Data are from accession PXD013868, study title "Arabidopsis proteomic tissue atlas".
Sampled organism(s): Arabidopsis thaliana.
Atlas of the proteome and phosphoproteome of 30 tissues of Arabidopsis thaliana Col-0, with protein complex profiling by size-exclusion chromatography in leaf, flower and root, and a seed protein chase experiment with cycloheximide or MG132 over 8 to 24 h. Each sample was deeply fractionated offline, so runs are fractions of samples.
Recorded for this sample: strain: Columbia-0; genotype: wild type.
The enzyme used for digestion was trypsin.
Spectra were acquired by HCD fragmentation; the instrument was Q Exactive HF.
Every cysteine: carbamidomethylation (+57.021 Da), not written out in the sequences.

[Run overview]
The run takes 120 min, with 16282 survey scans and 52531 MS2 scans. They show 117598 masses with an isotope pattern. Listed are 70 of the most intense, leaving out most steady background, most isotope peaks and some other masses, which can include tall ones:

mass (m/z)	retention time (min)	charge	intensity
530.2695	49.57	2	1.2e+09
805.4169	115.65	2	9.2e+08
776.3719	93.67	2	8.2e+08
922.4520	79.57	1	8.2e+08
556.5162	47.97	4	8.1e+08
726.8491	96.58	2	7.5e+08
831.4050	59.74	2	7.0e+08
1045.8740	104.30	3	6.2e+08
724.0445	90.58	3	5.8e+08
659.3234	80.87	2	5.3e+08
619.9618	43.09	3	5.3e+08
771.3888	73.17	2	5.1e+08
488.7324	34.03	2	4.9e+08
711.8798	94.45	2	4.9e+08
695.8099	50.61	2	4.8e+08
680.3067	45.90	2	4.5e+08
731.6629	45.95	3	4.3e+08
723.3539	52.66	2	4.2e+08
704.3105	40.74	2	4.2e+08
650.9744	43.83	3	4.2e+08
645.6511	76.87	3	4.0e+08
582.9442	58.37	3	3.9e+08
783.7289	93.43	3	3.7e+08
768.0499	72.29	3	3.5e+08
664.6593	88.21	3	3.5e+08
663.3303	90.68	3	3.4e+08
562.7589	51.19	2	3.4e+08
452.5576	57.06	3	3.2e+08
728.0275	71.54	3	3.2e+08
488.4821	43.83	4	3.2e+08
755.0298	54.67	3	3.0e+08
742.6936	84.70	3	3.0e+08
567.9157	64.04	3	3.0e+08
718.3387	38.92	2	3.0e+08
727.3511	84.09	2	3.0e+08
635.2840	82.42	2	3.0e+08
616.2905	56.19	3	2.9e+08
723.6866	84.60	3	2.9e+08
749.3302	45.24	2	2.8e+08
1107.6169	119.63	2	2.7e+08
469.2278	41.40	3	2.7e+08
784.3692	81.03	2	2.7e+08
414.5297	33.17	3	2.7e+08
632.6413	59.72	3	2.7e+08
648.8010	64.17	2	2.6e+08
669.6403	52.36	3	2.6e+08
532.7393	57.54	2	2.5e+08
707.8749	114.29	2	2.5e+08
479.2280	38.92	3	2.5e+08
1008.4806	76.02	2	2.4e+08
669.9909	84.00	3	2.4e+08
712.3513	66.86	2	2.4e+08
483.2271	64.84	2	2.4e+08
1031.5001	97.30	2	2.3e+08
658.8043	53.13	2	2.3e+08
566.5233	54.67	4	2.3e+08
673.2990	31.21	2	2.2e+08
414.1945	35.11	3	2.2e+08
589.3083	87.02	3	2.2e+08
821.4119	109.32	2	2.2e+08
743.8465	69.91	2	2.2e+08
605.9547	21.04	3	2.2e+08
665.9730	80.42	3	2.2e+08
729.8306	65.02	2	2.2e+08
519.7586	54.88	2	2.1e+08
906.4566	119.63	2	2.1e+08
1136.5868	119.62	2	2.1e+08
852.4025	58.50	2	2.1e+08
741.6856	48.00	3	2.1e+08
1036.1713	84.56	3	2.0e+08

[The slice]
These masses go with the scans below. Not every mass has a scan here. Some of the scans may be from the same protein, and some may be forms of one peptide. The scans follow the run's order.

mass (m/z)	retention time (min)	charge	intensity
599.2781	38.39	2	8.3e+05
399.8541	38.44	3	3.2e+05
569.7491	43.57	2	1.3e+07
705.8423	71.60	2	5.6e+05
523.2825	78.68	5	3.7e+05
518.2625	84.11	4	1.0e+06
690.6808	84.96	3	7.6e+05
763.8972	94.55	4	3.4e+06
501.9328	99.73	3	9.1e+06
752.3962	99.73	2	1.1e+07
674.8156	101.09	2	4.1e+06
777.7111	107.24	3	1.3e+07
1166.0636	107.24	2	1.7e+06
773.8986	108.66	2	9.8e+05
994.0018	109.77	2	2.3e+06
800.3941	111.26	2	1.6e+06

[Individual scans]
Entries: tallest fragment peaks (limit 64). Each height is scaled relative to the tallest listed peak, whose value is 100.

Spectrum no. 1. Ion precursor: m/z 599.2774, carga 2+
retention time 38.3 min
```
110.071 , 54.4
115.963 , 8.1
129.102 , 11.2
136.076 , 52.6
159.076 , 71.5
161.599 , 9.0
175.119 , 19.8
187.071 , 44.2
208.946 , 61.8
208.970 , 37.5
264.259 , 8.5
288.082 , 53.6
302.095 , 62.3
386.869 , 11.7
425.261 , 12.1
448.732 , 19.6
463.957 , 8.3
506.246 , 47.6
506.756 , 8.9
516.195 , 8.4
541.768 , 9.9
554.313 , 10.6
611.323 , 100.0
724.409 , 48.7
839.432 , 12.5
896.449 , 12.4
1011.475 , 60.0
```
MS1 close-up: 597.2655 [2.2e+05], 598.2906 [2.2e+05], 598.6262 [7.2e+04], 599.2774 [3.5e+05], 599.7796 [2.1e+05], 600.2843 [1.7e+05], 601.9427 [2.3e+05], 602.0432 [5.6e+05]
Putative IDs: {"DAN(+0.98)GDIGEHLR": "99%"}
Protein: Protein STICHEL-like 3 (At4g18820, F4JRP0)
Ion assignments: 110.071 = imm. H, 159.076 = a2, 175.119 = y1, 187.071 = b2, 288.082 = N(+0.98)GD internal, 302.095 = b3, 425.261 = y3, 448.732 = y8(2+), 506.246 = y9(2+), 541.768 = y10(2+), 611.323 = y5, 724.409 = y6, 839.432 = y7, 896.449 = y8, 1011.475 = y9

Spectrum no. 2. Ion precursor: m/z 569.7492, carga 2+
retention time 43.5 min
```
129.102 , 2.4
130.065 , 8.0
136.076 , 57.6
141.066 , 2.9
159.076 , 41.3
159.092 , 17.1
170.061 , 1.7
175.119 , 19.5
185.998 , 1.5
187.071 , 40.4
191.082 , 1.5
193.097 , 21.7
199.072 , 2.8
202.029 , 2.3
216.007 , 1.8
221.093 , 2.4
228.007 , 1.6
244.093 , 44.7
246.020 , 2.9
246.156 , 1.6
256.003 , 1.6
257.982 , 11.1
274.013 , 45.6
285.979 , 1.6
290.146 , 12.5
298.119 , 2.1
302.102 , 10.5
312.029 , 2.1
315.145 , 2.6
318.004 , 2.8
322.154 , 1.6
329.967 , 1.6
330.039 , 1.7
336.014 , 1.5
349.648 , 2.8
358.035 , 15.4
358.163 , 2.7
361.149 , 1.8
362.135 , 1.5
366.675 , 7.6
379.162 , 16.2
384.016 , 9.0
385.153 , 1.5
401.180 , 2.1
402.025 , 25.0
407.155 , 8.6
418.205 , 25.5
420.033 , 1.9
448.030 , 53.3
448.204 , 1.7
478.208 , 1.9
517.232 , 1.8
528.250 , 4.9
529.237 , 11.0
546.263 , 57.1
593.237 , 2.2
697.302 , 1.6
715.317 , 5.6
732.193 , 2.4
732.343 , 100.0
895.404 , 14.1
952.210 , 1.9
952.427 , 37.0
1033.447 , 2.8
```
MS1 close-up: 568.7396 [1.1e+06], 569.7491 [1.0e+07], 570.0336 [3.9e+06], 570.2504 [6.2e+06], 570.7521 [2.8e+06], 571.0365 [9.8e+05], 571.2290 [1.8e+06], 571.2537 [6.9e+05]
Putative IDs: {"DAGYWQQDR": "99%"}
Protein: YTH domain-containing family protein (Q9LVM8)
Ion assignments: 136.076 = imm. Y, 159.076 = a2, 159.092 = imm. W, 175.119 = y1, 187.071 = b2, 193.097 = GY-28 internal, 221.093 = GY internal, 244.093 = b3, 290.146 = y2, 315.145 = WQ internal, 358.163 = y5-17(2+), 366.675 = y5(2+), 379.162 = a4, 401.180 = y3-17, 407.155 = b4, 418.205 = y3, 448.204 = y6(2+), 478.208 = YWQ internal, 528.250 = y4-18, 529.237 = y4-17, 546.263 = y4, 593.237 = b5, 715.317 = y5-17, 732.343 = y5, 895.404 = y6, 952.427 = y7

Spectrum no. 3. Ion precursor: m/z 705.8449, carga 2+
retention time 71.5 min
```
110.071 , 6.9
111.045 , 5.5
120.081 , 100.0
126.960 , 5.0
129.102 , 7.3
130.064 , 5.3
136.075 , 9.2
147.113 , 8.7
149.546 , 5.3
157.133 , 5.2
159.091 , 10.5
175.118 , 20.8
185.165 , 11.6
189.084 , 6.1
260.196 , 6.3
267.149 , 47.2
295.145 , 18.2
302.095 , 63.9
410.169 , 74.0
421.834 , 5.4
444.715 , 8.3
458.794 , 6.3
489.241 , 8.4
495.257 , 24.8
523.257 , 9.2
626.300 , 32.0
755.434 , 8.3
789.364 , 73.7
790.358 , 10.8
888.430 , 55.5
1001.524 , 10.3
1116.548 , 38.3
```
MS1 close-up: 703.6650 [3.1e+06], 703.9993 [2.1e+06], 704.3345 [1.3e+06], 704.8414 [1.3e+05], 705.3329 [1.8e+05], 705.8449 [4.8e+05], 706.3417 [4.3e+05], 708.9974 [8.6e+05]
Putative IDs: {"FFDIVYHENAR": "99%"}
Protein: Paired amphipathic helix protein Sin3-like 5 (SNL5, Q9XIE1)
Ion assignments: 110.071 = imm. H, 120.081 = imm. F, 136.075 = imm. Y, 175.118 = y1, 267.149 = a2, 295.145 = b2, 410.169 = b3, 444.715 = y7(2+), 489.241 = y4, 495.257 = a4, 523.257 = b4, 626.300 = y5, 789.364 = y6, 888.430 = y7, 1001.524 = y8, 1116.548 = y9

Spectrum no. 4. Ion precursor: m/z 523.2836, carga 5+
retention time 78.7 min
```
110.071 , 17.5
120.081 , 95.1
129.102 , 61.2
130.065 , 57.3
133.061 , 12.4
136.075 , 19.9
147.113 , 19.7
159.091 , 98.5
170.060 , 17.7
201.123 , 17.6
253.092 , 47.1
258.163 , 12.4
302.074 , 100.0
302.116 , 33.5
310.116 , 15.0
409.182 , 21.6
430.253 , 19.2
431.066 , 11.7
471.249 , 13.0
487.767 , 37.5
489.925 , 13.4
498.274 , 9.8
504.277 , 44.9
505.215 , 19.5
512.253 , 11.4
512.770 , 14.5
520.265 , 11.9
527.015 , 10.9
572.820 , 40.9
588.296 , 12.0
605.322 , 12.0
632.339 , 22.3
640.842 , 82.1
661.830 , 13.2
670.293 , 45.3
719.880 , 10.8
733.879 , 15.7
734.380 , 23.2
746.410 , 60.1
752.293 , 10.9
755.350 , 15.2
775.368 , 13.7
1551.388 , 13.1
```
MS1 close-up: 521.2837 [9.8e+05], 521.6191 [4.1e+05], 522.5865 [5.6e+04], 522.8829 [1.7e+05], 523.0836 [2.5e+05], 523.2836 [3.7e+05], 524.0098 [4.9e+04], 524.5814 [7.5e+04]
Putative IDs: {"KLFDERPHVSAWVADITSRPSAK at M+2": "90%"}
Protein: Glutathione S-transferase F7 (GSTF7, Q9SRY5)
Ion assignments: 110.071 = imm. H, 120.081 = imm. F, 129.102 = y1-18, 147.113 = y1, 159.091 = imm. W, 201.123 = y2-17, 430.253 = y8(2+), 487.767 = y9(2+), 504.277 = b4, 520.265 = ERPH internal, 572.820 = y11(2+), 605.322 = b10(2+), 640.842 = b11(2+), 733.879 = b12(2+), 734.380 = b12(2+) M+1, 746.410 = y7

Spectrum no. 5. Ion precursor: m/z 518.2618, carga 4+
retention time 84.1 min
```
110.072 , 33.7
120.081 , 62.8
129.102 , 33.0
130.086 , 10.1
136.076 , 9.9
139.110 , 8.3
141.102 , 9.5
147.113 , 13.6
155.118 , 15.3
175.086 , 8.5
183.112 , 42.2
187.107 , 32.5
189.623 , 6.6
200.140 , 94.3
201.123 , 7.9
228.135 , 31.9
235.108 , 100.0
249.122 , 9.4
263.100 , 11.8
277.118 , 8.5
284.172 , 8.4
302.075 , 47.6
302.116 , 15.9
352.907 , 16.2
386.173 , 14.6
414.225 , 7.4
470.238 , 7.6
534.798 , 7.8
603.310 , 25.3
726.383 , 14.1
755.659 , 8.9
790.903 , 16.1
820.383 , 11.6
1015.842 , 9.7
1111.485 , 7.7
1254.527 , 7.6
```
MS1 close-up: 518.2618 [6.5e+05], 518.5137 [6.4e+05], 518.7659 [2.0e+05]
Putative IDs: {"NLDFEFVHIELKDGEHK": "99%"}
Protein: Glutathione S-transferase F7 (GSTF7, Q9SRY5)
Ion assignments: 110.072 = imm. H, 120.081 = imm. F, 129.102 = y1-18, 130.086 = y1-17, 147.113 = y1, 200.140 = a2, 228.135 = b2, 249.122 = FE-28 internal, 277.118 = FE internal, 284.172 = y2, 470.238 = y4, 534.798 = y9(2+), 603.310 = y10(2+), 726.383 = y12(2+), 790.903 = y13(2+)

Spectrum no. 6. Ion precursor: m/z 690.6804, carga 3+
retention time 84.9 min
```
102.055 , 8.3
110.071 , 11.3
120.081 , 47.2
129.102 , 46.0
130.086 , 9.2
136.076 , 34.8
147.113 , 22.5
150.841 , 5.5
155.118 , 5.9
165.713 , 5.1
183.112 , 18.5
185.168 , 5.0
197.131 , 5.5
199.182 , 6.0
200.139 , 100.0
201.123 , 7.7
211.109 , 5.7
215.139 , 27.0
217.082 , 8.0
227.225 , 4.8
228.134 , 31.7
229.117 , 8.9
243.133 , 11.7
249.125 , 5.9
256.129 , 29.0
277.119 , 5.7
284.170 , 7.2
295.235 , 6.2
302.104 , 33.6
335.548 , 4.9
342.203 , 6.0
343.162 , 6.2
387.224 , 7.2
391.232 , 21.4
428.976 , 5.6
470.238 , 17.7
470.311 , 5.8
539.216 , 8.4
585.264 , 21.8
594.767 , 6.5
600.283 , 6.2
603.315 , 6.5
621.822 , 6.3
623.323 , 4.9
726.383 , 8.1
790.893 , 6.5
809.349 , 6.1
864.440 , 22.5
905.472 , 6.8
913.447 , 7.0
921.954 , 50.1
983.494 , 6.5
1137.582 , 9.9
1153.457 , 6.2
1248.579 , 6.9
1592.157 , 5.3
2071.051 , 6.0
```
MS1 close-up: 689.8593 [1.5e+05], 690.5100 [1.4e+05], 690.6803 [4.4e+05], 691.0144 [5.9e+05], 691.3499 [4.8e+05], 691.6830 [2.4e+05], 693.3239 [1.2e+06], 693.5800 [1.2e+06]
Same neutral mass as scan 5, at another charge. The peaks in common include that scan's b2, y1, y2, y4, y10(2+), y12(2+) and y13(2+).
Putative IDs: {"NLDFEFVHIELKDGEHK": "99%"}
Protein: Glutathione S-transferase F7 (GSTF7, Q9SRY5)
Ion assignments: 102.055 = imm. E, 110.071 = imm. H, 120.081 = imm. F, 129.102 = y1-18, 130.086 = y1-17, 147.113 = y1, 200.139 = a2, 201.123 = LD-28 internal, 211.109 = b2-17, 215.139 = IE-28 internal, 228.134 = b2, 229.117 = LD internal, 243.133 = IE internal, 249.125 = FE-28 internal, 277.119 = FE internal, 284.170 = y2, 343.162 = b3, 470.238 = y4, 539.216 = DFEF internal, 585.264 = y5, 603.315 = y10(2+), 726.383 = y12(2+), 790.893 = y13(2+), 864.440 = y14(2+), 913.447 = y15-17(2+), 921.954 = y15(2+)

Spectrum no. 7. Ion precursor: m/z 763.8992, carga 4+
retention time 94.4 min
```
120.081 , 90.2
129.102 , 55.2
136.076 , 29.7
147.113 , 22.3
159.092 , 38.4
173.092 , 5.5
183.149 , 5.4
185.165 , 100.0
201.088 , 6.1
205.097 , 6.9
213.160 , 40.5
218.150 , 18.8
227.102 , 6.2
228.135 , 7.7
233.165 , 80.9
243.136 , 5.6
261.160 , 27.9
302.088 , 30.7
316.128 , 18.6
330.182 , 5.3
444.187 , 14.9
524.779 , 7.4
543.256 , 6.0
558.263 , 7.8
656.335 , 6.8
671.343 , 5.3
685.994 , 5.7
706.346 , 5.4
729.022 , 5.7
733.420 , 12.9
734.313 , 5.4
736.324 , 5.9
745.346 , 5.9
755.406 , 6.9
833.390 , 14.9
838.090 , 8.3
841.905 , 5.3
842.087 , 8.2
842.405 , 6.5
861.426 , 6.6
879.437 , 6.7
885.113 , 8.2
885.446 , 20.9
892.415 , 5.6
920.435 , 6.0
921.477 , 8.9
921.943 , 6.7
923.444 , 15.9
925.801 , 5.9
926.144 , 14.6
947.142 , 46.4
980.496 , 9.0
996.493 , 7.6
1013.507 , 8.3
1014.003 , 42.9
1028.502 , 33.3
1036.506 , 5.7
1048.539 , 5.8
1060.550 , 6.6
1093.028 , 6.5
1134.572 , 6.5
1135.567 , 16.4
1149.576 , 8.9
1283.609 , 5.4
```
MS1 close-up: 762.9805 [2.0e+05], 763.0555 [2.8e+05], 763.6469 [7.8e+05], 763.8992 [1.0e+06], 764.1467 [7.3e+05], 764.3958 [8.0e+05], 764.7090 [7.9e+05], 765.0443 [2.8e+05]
Putative IDs: {"LVWEQVLKPLYGM(+15.99)TTDKTVVEEEEAK at M+1": "90%"}
Protein: Glutathione S-transferase F7 (GSTF7, Q9SRY5) (or a close relative)
Ion assignments: 129.102 = y1-18, 136.076 = imm. Y, 147.113 = y1, 159.092 = imm. W, 185.165 = a2, 213.160 = b2, 218.150 = y2, 444.187 = WEQ internal, 543.256 = VWEQ internal, 656.335 = b5, 685.994 = y18(3+), 734.313 = y6, 755.406 = b6, 833.390 = y7, 841.905 = y15(2+), 842.087 = y22(3+), 842.405 = y15(2+) M+1, 885.113 = y23(3+), 885.446 = y23(3+) M+1, 947.142 = y24(3+), 996.493 = y18-64(2+), 1028.502 = y18(2+), 1060.550 = b18(2+)

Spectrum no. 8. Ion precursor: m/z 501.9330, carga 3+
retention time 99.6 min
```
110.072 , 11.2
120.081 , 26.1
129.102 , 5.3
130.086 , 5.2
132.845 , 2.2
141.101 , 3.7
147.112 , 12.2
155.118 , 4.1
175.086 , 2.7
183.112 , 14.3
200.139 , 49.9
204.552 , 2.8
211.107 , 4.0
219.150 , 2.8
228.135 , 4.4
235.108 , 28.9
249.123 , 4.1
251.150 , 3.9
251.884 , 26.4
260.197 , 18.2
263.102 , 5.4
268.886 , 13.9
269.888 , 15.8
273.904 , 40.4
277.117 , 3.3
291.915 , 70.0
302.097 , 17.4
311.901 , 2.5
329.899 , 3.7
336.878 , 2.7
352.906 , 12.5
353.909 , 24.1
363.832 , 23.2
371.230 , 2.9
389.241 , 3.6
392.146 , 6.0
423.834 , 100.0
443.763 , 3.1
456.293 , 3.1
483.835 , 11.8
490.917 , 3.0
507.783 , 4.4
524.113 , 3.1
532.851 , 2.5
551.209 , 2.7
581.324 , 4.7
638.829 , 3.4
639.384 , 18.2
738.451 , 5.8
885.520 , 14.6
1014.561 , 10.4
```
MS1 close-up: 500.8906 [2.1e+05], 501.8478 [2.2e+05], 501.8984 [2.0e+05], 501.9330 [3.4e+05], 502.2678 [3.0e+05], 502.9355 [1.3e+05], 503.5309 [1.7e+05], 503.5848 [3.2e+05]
Relative to scan 5, this peptide measures about 566.24 Da lighter. The peaks in common include scan 5's b2 and y1. Shifted by that mass, divided by the ion's charge: scan 5's y13(2+) to 507.783 (y8(2+) here).
Putative IDs: {"NLDFEFVHIELK": "99%"}
Protein: Glutathione S-transferase F7 (GSTF7, Q9SRY5)
Ion assignments: 110.072 = imm. H, 120.081 = imm. F, 129.102 = y1-18, 130.086 = y1-17, 147.112 = y1, 200.139 = a2, 211.107 = b2-17, 228.135 = b2, 260.197 = y2, 371.230 = y3-18, 389.241 = y3, 392.146 = DFE internal, 507.783 = y8(2+), 581.324 = y9(2+), 638.829 = y10(2+), 639.384 = y5, 738.451 = y6, 885.520 = y7, 1014.561 = y8

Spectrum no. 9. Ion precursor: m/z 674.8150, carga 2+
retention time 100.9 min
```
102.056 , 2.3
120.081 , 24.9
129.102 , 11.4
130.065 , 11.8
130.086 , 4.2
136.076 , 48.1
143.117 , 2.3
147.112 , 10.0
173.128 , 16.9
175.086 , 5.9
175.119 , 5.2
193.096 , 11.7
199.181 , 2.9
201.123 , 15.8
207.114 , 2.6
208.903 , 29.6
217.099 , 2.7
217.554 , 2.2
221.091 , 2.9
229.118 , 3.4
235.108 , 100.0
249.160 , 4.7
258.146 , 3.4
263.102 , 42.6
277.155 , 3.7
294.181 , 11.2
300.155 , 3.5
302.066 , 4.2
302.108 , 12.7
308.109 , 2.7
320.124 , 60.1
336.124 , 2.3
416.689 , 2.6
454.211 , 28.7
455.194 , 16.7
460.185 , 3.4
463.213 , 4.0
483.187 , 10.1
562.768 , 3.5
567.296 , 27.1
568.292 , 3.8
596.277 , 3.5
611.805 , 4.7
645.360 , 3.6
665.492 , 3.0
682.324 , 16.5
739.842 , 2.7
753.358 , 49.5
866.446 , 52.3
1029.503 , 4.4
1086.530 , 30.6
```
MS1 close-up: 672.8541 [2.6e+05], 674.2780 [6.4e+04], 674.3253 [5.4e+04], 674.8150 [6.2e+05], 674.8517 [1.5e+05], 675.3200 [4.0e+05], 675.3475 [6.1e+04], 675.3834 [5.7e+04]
Putative IDs: {"DFGYLADICFK": "99%"}
Protein: Beta-glucosidase 46 (BGLU46, O80690)
Ion assignments: 120.081 = imm. F, 129.102 = y1-18, 130.086 = y1-17, 136.076 = imm. Y, 147.112 = y1, 193.096 = GY-28 internal, 201.123 = DI-28 internal, 221.091 = GY internal, 229.118 = DI internal, 235.108 = a2, 263.102 = b2, 277.155 = y2-17, 294.181 = y2, 300.155 = LAD internal, 308.109 = CF internal, 320.124 = b3, 454.211 = y3, 455.194 = a4, 460.185 = ADIC internal, 483.187 = b4, 567.296 = y4, 596.277 = b5, 682.324 = y5, 753.358 = y6, 866.446 = y7, 1029.503 = y8, 1086.530 = y9

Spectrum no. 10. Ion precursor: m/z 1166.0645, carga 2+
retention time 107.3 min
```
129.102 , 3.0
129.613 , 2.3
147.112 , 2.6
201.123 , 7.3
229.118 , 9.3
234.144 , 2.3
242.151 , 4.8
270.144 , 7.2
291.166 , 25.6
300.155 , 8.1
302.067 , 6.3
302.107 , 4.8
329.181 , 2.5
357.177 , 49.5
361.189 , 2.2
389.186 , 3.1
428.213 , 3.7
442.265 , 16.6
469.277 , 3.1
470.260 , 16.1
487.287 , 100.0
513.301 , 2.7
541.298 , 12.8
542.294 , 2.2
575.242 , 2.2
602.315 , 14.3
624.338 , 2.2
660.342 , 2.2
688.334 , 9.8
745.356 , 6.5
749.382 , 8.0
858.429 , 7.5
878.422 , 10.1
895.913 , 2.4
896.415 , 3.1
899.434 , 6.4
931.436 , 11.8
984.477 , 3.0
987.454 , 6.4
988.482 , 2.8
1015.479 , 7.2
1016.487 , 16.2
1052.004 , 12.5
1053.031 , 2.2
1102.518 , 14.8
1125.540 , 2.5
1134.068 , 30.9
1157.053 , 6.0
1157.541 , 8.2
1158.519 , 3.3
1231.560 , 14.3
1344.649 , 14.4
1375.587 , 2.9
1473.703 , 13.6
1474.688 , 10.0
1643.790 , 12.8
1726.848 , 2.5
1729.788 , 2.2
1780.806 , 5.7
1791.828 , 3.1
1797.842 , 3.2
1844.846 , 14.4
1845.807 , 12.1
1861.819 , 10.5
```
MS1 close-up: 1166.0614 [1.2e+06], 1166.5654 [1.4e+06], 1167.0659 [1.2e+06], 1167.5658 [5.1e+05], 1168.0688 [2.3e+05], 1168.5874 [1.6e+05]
Putative IDs: {"DIAGIAM(+15.99)GIEIESHEFDPVGSK": "99%"}
Protein: Glutathione S-transferase F7 (GSTF7, Q9SRY5)
Ion assignments: 129.102 = y1-18, 147.112 = y1, 201.123 = a2, 229.118 = b2, 234.144 = y2, 242.151 = IAG internal, 291.166 = y3, 300.155 = b3, 329.181 = a4, 357.177 = b4, 389.186 = GIAM(+15.99) internal, 442.265 = a5, 469.277 = y5-18, 470.260 = b5, 487.287 = y5, 513.301 = a6, 541.298 = b6, 602.315 = y6, 624.338 = b7-64, 660.342 = a7, 688.334 = b7, 745.356 = b8, 749.382 = y7, 858.429 = b9, 878.422 = y8, 895.913 = y16(2+), 896.415 = y16(2+) M+1, 899.434 = y17-64(2+), 931.436 = y17(2+), 1015.479 = y9, 1016.487 = y19(2+), 1052.004 = y20(2+), 1102.518 = y10, 1134.068 = parent-64(2+), 1157.053 = parent-18(2+), 1157.541 = parent-17(2+), 1231.560 = y11, 1344.649 = y12, 1643.790 = y15, 1729.788 = b16, 1844.846 = b17

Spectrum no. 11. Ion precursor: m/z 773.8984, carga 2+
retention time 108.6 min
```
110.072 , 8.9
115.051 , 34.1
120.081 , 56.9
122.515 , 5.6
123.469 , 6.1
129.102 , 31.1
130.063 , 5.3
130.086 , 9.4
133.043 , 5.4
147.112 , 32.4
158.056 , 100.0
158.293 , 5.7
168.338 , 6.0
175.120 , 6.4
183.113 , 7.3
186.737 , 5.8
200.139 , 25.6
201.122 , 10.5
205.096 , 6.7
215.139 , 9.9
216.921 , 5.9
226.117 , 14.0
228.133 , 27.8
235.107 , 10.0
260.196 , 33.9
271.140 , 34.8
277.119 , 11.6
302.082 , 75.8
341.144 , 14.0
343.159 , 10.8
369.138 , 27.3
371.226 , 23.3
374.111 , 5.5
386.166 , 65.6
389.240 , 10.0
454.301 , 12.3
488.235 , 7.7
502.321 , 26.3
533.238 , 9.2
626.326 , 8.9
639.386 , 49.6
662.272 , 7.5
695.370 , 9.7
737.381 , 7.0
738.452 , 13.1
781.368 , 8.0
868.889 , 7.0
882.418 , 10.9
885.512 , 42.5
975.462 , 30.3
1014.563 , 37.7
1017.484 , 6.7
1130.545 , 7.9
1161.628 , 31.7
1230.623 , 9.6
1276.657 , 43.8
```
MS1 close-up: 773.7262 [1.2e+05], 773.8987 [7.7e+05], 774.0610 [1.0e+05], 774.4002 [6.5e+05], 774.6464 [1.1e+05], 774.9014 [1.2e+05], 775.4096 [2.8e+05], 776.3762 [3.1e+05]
Relative to scan 8, this peptide measures about 43.01 Da heavier. Shared peaks include scan 8's y1, y2, y3, y5, y6, y7 and y8. Moved by the same mass: scan 8's b2 to 271.140.
Putative IDs: {"(+43.01)-NLDFEFVHIELK": "90%"}
Protein: Glutathione S-transferase F7 (GSTF7, Q9SRY5)
Ion assignments: 110.072 = imm. H, 120.081 = imm. F, 129.102 = y1-18, 130.063 = a1, 130.086 = y1-17, 147.112 = y1, 158.056 = b1, 260.196 = y2, 271.140 = b2, 277.119 = FE internal, 369.138 = b3-17, 371.226 = y3-18, 386.166 = b3, 389.240 = y3, 502.321 = y4, 533.238 = b4, 639.386 = y5, 662.272 = b5, 695.370 = y11(2+), 738.452 = y6, 885.512 = y7, 1014.563 = y8, 1161.628 = y9, 1276.657 = y10

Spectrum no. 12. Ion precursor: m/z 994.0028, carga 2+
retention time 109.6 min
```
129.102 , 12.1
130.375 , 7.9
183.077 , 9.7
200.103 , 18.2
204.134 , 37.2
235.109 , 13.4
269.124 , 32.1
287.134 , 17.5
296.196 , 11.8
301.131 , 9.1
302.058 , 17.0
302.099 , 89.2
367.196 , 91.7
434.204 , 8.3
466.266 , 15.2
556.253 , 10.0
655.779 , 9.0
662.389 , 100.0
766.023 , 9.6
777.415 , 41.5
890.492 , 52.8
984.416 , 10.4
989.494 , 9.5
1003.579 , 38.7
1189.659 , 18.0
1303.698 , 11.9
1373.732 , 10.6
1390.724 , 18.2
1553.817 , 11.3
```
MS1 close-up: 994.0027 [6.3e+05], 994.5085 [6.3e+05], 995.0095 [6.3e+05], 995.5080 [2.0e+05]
Putative IDs: {"AQSFYSNWILDPVVYGK": "99%"}
Protein: Beta-glucosidase 46 (BGLU46, O80690)
Ion assignments: 129.102 = y1-18, 183.077 = b2-17, 200.103 = b2, 204.134 = y2, 235.109 = SF internal, 269.124 = b3-18, 287.134 = b3, 296.196 = PVV internal, 301.131 = NW internal, 367.196 = y3, 434.204 = b4, 466.266 = y4, 662.389 = y6, 777.415 = y7, 890.492 = y8, 984.416 = b8, 1003.579 = y9, 1189.659 = y10, 1303.698 = y11, 1390.724 = y12, 1553.817 = y13

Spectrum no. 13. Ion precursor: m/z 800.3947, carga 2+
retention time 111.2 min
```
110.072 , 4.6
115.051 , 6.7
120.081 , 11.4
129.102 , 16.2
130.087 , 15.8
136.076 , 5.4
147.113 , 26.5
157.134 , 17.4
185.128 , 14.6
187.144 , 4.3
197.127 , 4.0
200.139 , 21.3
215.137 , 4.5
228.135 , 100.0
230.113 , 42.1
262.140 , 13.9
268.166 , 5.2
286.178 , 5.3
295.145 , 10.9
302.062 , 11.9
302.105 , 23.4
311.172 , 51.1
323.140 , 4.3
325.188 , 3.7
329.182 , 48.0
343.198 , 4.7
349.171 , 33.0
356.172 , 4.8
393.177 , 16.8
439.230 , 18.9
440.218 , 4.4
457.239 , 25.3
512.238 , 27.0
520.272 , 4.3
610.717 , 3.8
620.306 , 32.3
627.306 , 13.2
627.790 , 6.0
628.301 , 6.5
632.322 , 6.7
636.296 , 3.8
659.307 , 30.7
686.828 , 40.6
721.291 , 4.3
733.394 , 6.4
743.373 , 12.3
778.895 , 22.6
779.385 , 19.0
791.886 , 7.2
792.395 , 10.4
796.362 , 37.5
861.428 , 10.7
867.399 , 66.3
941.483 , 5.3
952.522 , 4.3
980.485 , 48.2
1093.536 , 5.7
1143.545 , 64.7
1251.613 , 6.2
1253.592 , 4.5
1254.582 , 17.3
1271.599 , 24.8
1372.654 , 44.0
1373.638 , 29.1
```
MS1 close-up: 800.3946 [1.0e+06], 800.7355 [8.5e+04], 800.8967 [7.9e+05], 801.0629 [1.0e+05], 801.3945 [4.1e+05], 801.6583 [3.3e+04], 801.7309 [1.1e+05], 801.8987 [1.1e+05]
Putative IDs: {"(+43.01)-AITQYIAHFYSDK": "90%"}
Protein: Glutathione S-transferase F7 (GSTF7, Q9SRY5)
Ion assignments: 110.072 = imm. H, 115.051 = b1, 120.081 = imm. F, 129.102 = y1-18, 130.087 = y1-17, 136.076 = imm. Y, 147.113 = y1, 157.134 = IA-28 internal, 185.128 = IA internal, 187.144 = IT-28 internal, 197.127 = IT-18 internal, 200.139 = a2, 215.137 = IT internal, 228.135 = b2, 230.113 = TQ internal, 262.140 = y2, 311.172 = b3-18, 325.188 = ITQ-18 internal, 329.182 = b3, 343.198 = ITQ internal, 349.171 = y3, 356.172 = AHF internal, 393.177 = TQY internal, 439.230 = b4-18, 440.218 = b4-17, 457.239 = b4, 512.238 = y4, 620.306 = b5, 627.306 = y10-18(2+), 627.790 = y10-17(2+), 659.307 = y5, 686.828 = y11(2+), 733.394 = b6, 743.373 = y12(2+), 791.886 = parent-17(2+), 792.395 = parent-17(2+) M+1, 796.362 = y6, 867.399 = y7, 941.483 = b8, 980.485 = y8, 1143.545 = y9, 1251.613 = b10, 1253.592 = y10-18, 1254.582 = y10-17, 1271.599 = y10, 1372.654 = y11

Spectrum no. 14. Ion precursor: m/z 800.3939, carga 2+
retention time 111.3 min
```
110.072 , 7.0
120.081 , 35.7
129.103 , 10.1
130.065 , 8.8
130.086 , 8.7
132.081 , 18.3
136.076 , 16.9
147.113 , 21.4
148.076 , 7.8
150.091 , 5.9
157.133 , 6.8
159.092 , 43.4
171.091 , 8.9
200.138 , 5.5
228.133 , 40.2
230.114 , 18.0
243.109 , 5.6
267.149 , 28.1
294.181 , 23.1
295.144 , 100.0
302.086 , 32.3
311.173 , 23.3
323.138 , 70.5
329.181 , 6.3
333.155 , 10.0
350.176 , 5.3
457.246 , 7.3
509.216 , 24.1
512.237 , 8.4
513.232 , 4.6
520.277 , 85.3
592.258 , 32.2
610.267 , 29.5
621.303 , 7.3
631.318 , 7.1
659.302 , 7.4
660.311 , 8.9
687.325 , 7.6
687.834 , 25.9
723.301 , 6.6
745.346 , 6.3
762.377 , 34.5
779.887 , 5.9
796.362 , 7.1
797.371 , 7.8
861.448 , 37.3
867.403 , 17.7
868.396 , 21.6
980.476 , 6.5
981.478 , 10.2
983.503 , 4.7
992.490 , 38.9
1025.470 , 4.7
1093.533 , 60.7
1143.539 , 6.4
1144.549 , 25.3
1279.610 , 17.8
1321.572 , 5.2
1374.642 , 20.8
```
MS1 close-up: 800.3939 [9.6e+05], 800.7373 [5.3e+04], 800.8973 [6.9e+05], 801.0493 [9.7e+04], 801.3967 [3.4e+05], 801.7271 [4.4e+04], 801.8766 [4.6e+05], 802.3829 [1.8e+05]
Same precursor as scan 13 and at about the same time. Recurring here: scan 13's b4, y1, y4, y5, y6, y7, y8 and y9.
Putative IDs: {"(+43.01)-AITQYIAHFYSDK": "65%"}
Protein: Glutathione S-transferase F7 (GSTF7, Q9SRY5), if the peptide is right
Ion assignments: 110.072 = imm. H, 120.081 = imm. F, 129.103 = y1-18, 130.086 = y1-17, 136.076 = imm. Y, 147.113 = y1, 200.138 = a2, 228.133 = b2, 311.173 = b3-18, 329.181 = b3, 457.246 = b4, 512.237 = y4, 659.302 = y5, 796.362 = y6, 867.403 = y7, 980.476 = y8, 1143.539 = y9

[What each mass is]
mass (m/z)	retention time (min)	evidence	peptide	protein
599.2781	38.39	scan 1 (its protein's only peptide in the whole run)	DAN(+0.98)GDIGEHLR	At4g18820 (rests on one peptide)
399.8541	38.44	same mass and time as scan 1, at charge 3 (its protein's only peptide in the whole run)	DAN(+0.98)GDIGEHLR	At4g18820 (rests on one peptide)
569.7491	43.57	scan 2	DAGYWQQDR	YTH domain-containing family protein (Q9LVM8)
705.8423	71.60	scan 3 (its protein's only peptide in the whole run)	FFDIVYHENAR	SNL5 (rests on one peptide)
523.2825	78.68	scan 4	KLFDERPHVSAWVADITSRPSAK at M+2	GSTF7
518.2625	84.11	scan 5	NLDFEFVHIELKDGEHK	GSTF7
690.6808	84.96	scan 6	NLDFEFVHIELKDGEHK	GSTF7
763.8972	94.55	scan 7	LVWEQVLKPLYGM(+15.99)TTDKTVVEEEEAK at M+1	GSTF7 (or a close relative)
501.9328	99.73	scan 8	NLDFEFVHIELK	GSTF7
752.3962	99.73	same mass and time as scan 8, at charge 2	NLDFEFVHIELK	GSTF7
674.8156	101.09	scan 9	DFGYLADICFK	BGLU46
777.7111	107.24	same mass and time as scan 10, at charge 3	DIAGIAM(+15.99)GIEIESHEFDPVGSK	GSTF7
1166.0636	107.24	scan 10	DIAGIAM(+15.99)GIEIESHEFDPVGSK	GSTF7
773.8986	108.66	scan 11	(+43.01)-NLDFEFVHIELK	GSTF7
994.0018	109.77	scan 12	AQSFYSNWILDPVVYGK	BGLU46
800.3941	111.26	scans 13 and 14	(+43.01)-AITQYIAHFYSDK	GSTF7

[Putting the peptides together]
- Scans 4, 5, 6, 7, 8, 10, 11 and 13: 6 peptides of Glutathione S-transferase F7 (GSTF7, Q9SRY5). These scans cover residues 26-42, 70-82, 93-140 and 184-206 of its 209 residues. 1 of the peptides could also come from a close relative. Scan 14 may belong here too.
- Scans 9 and 12: 2 peptides of Beta-glucosidase 46 (BGLU46, O80690). These scans cover residues 174-184 and 288-304 of its 516 residues.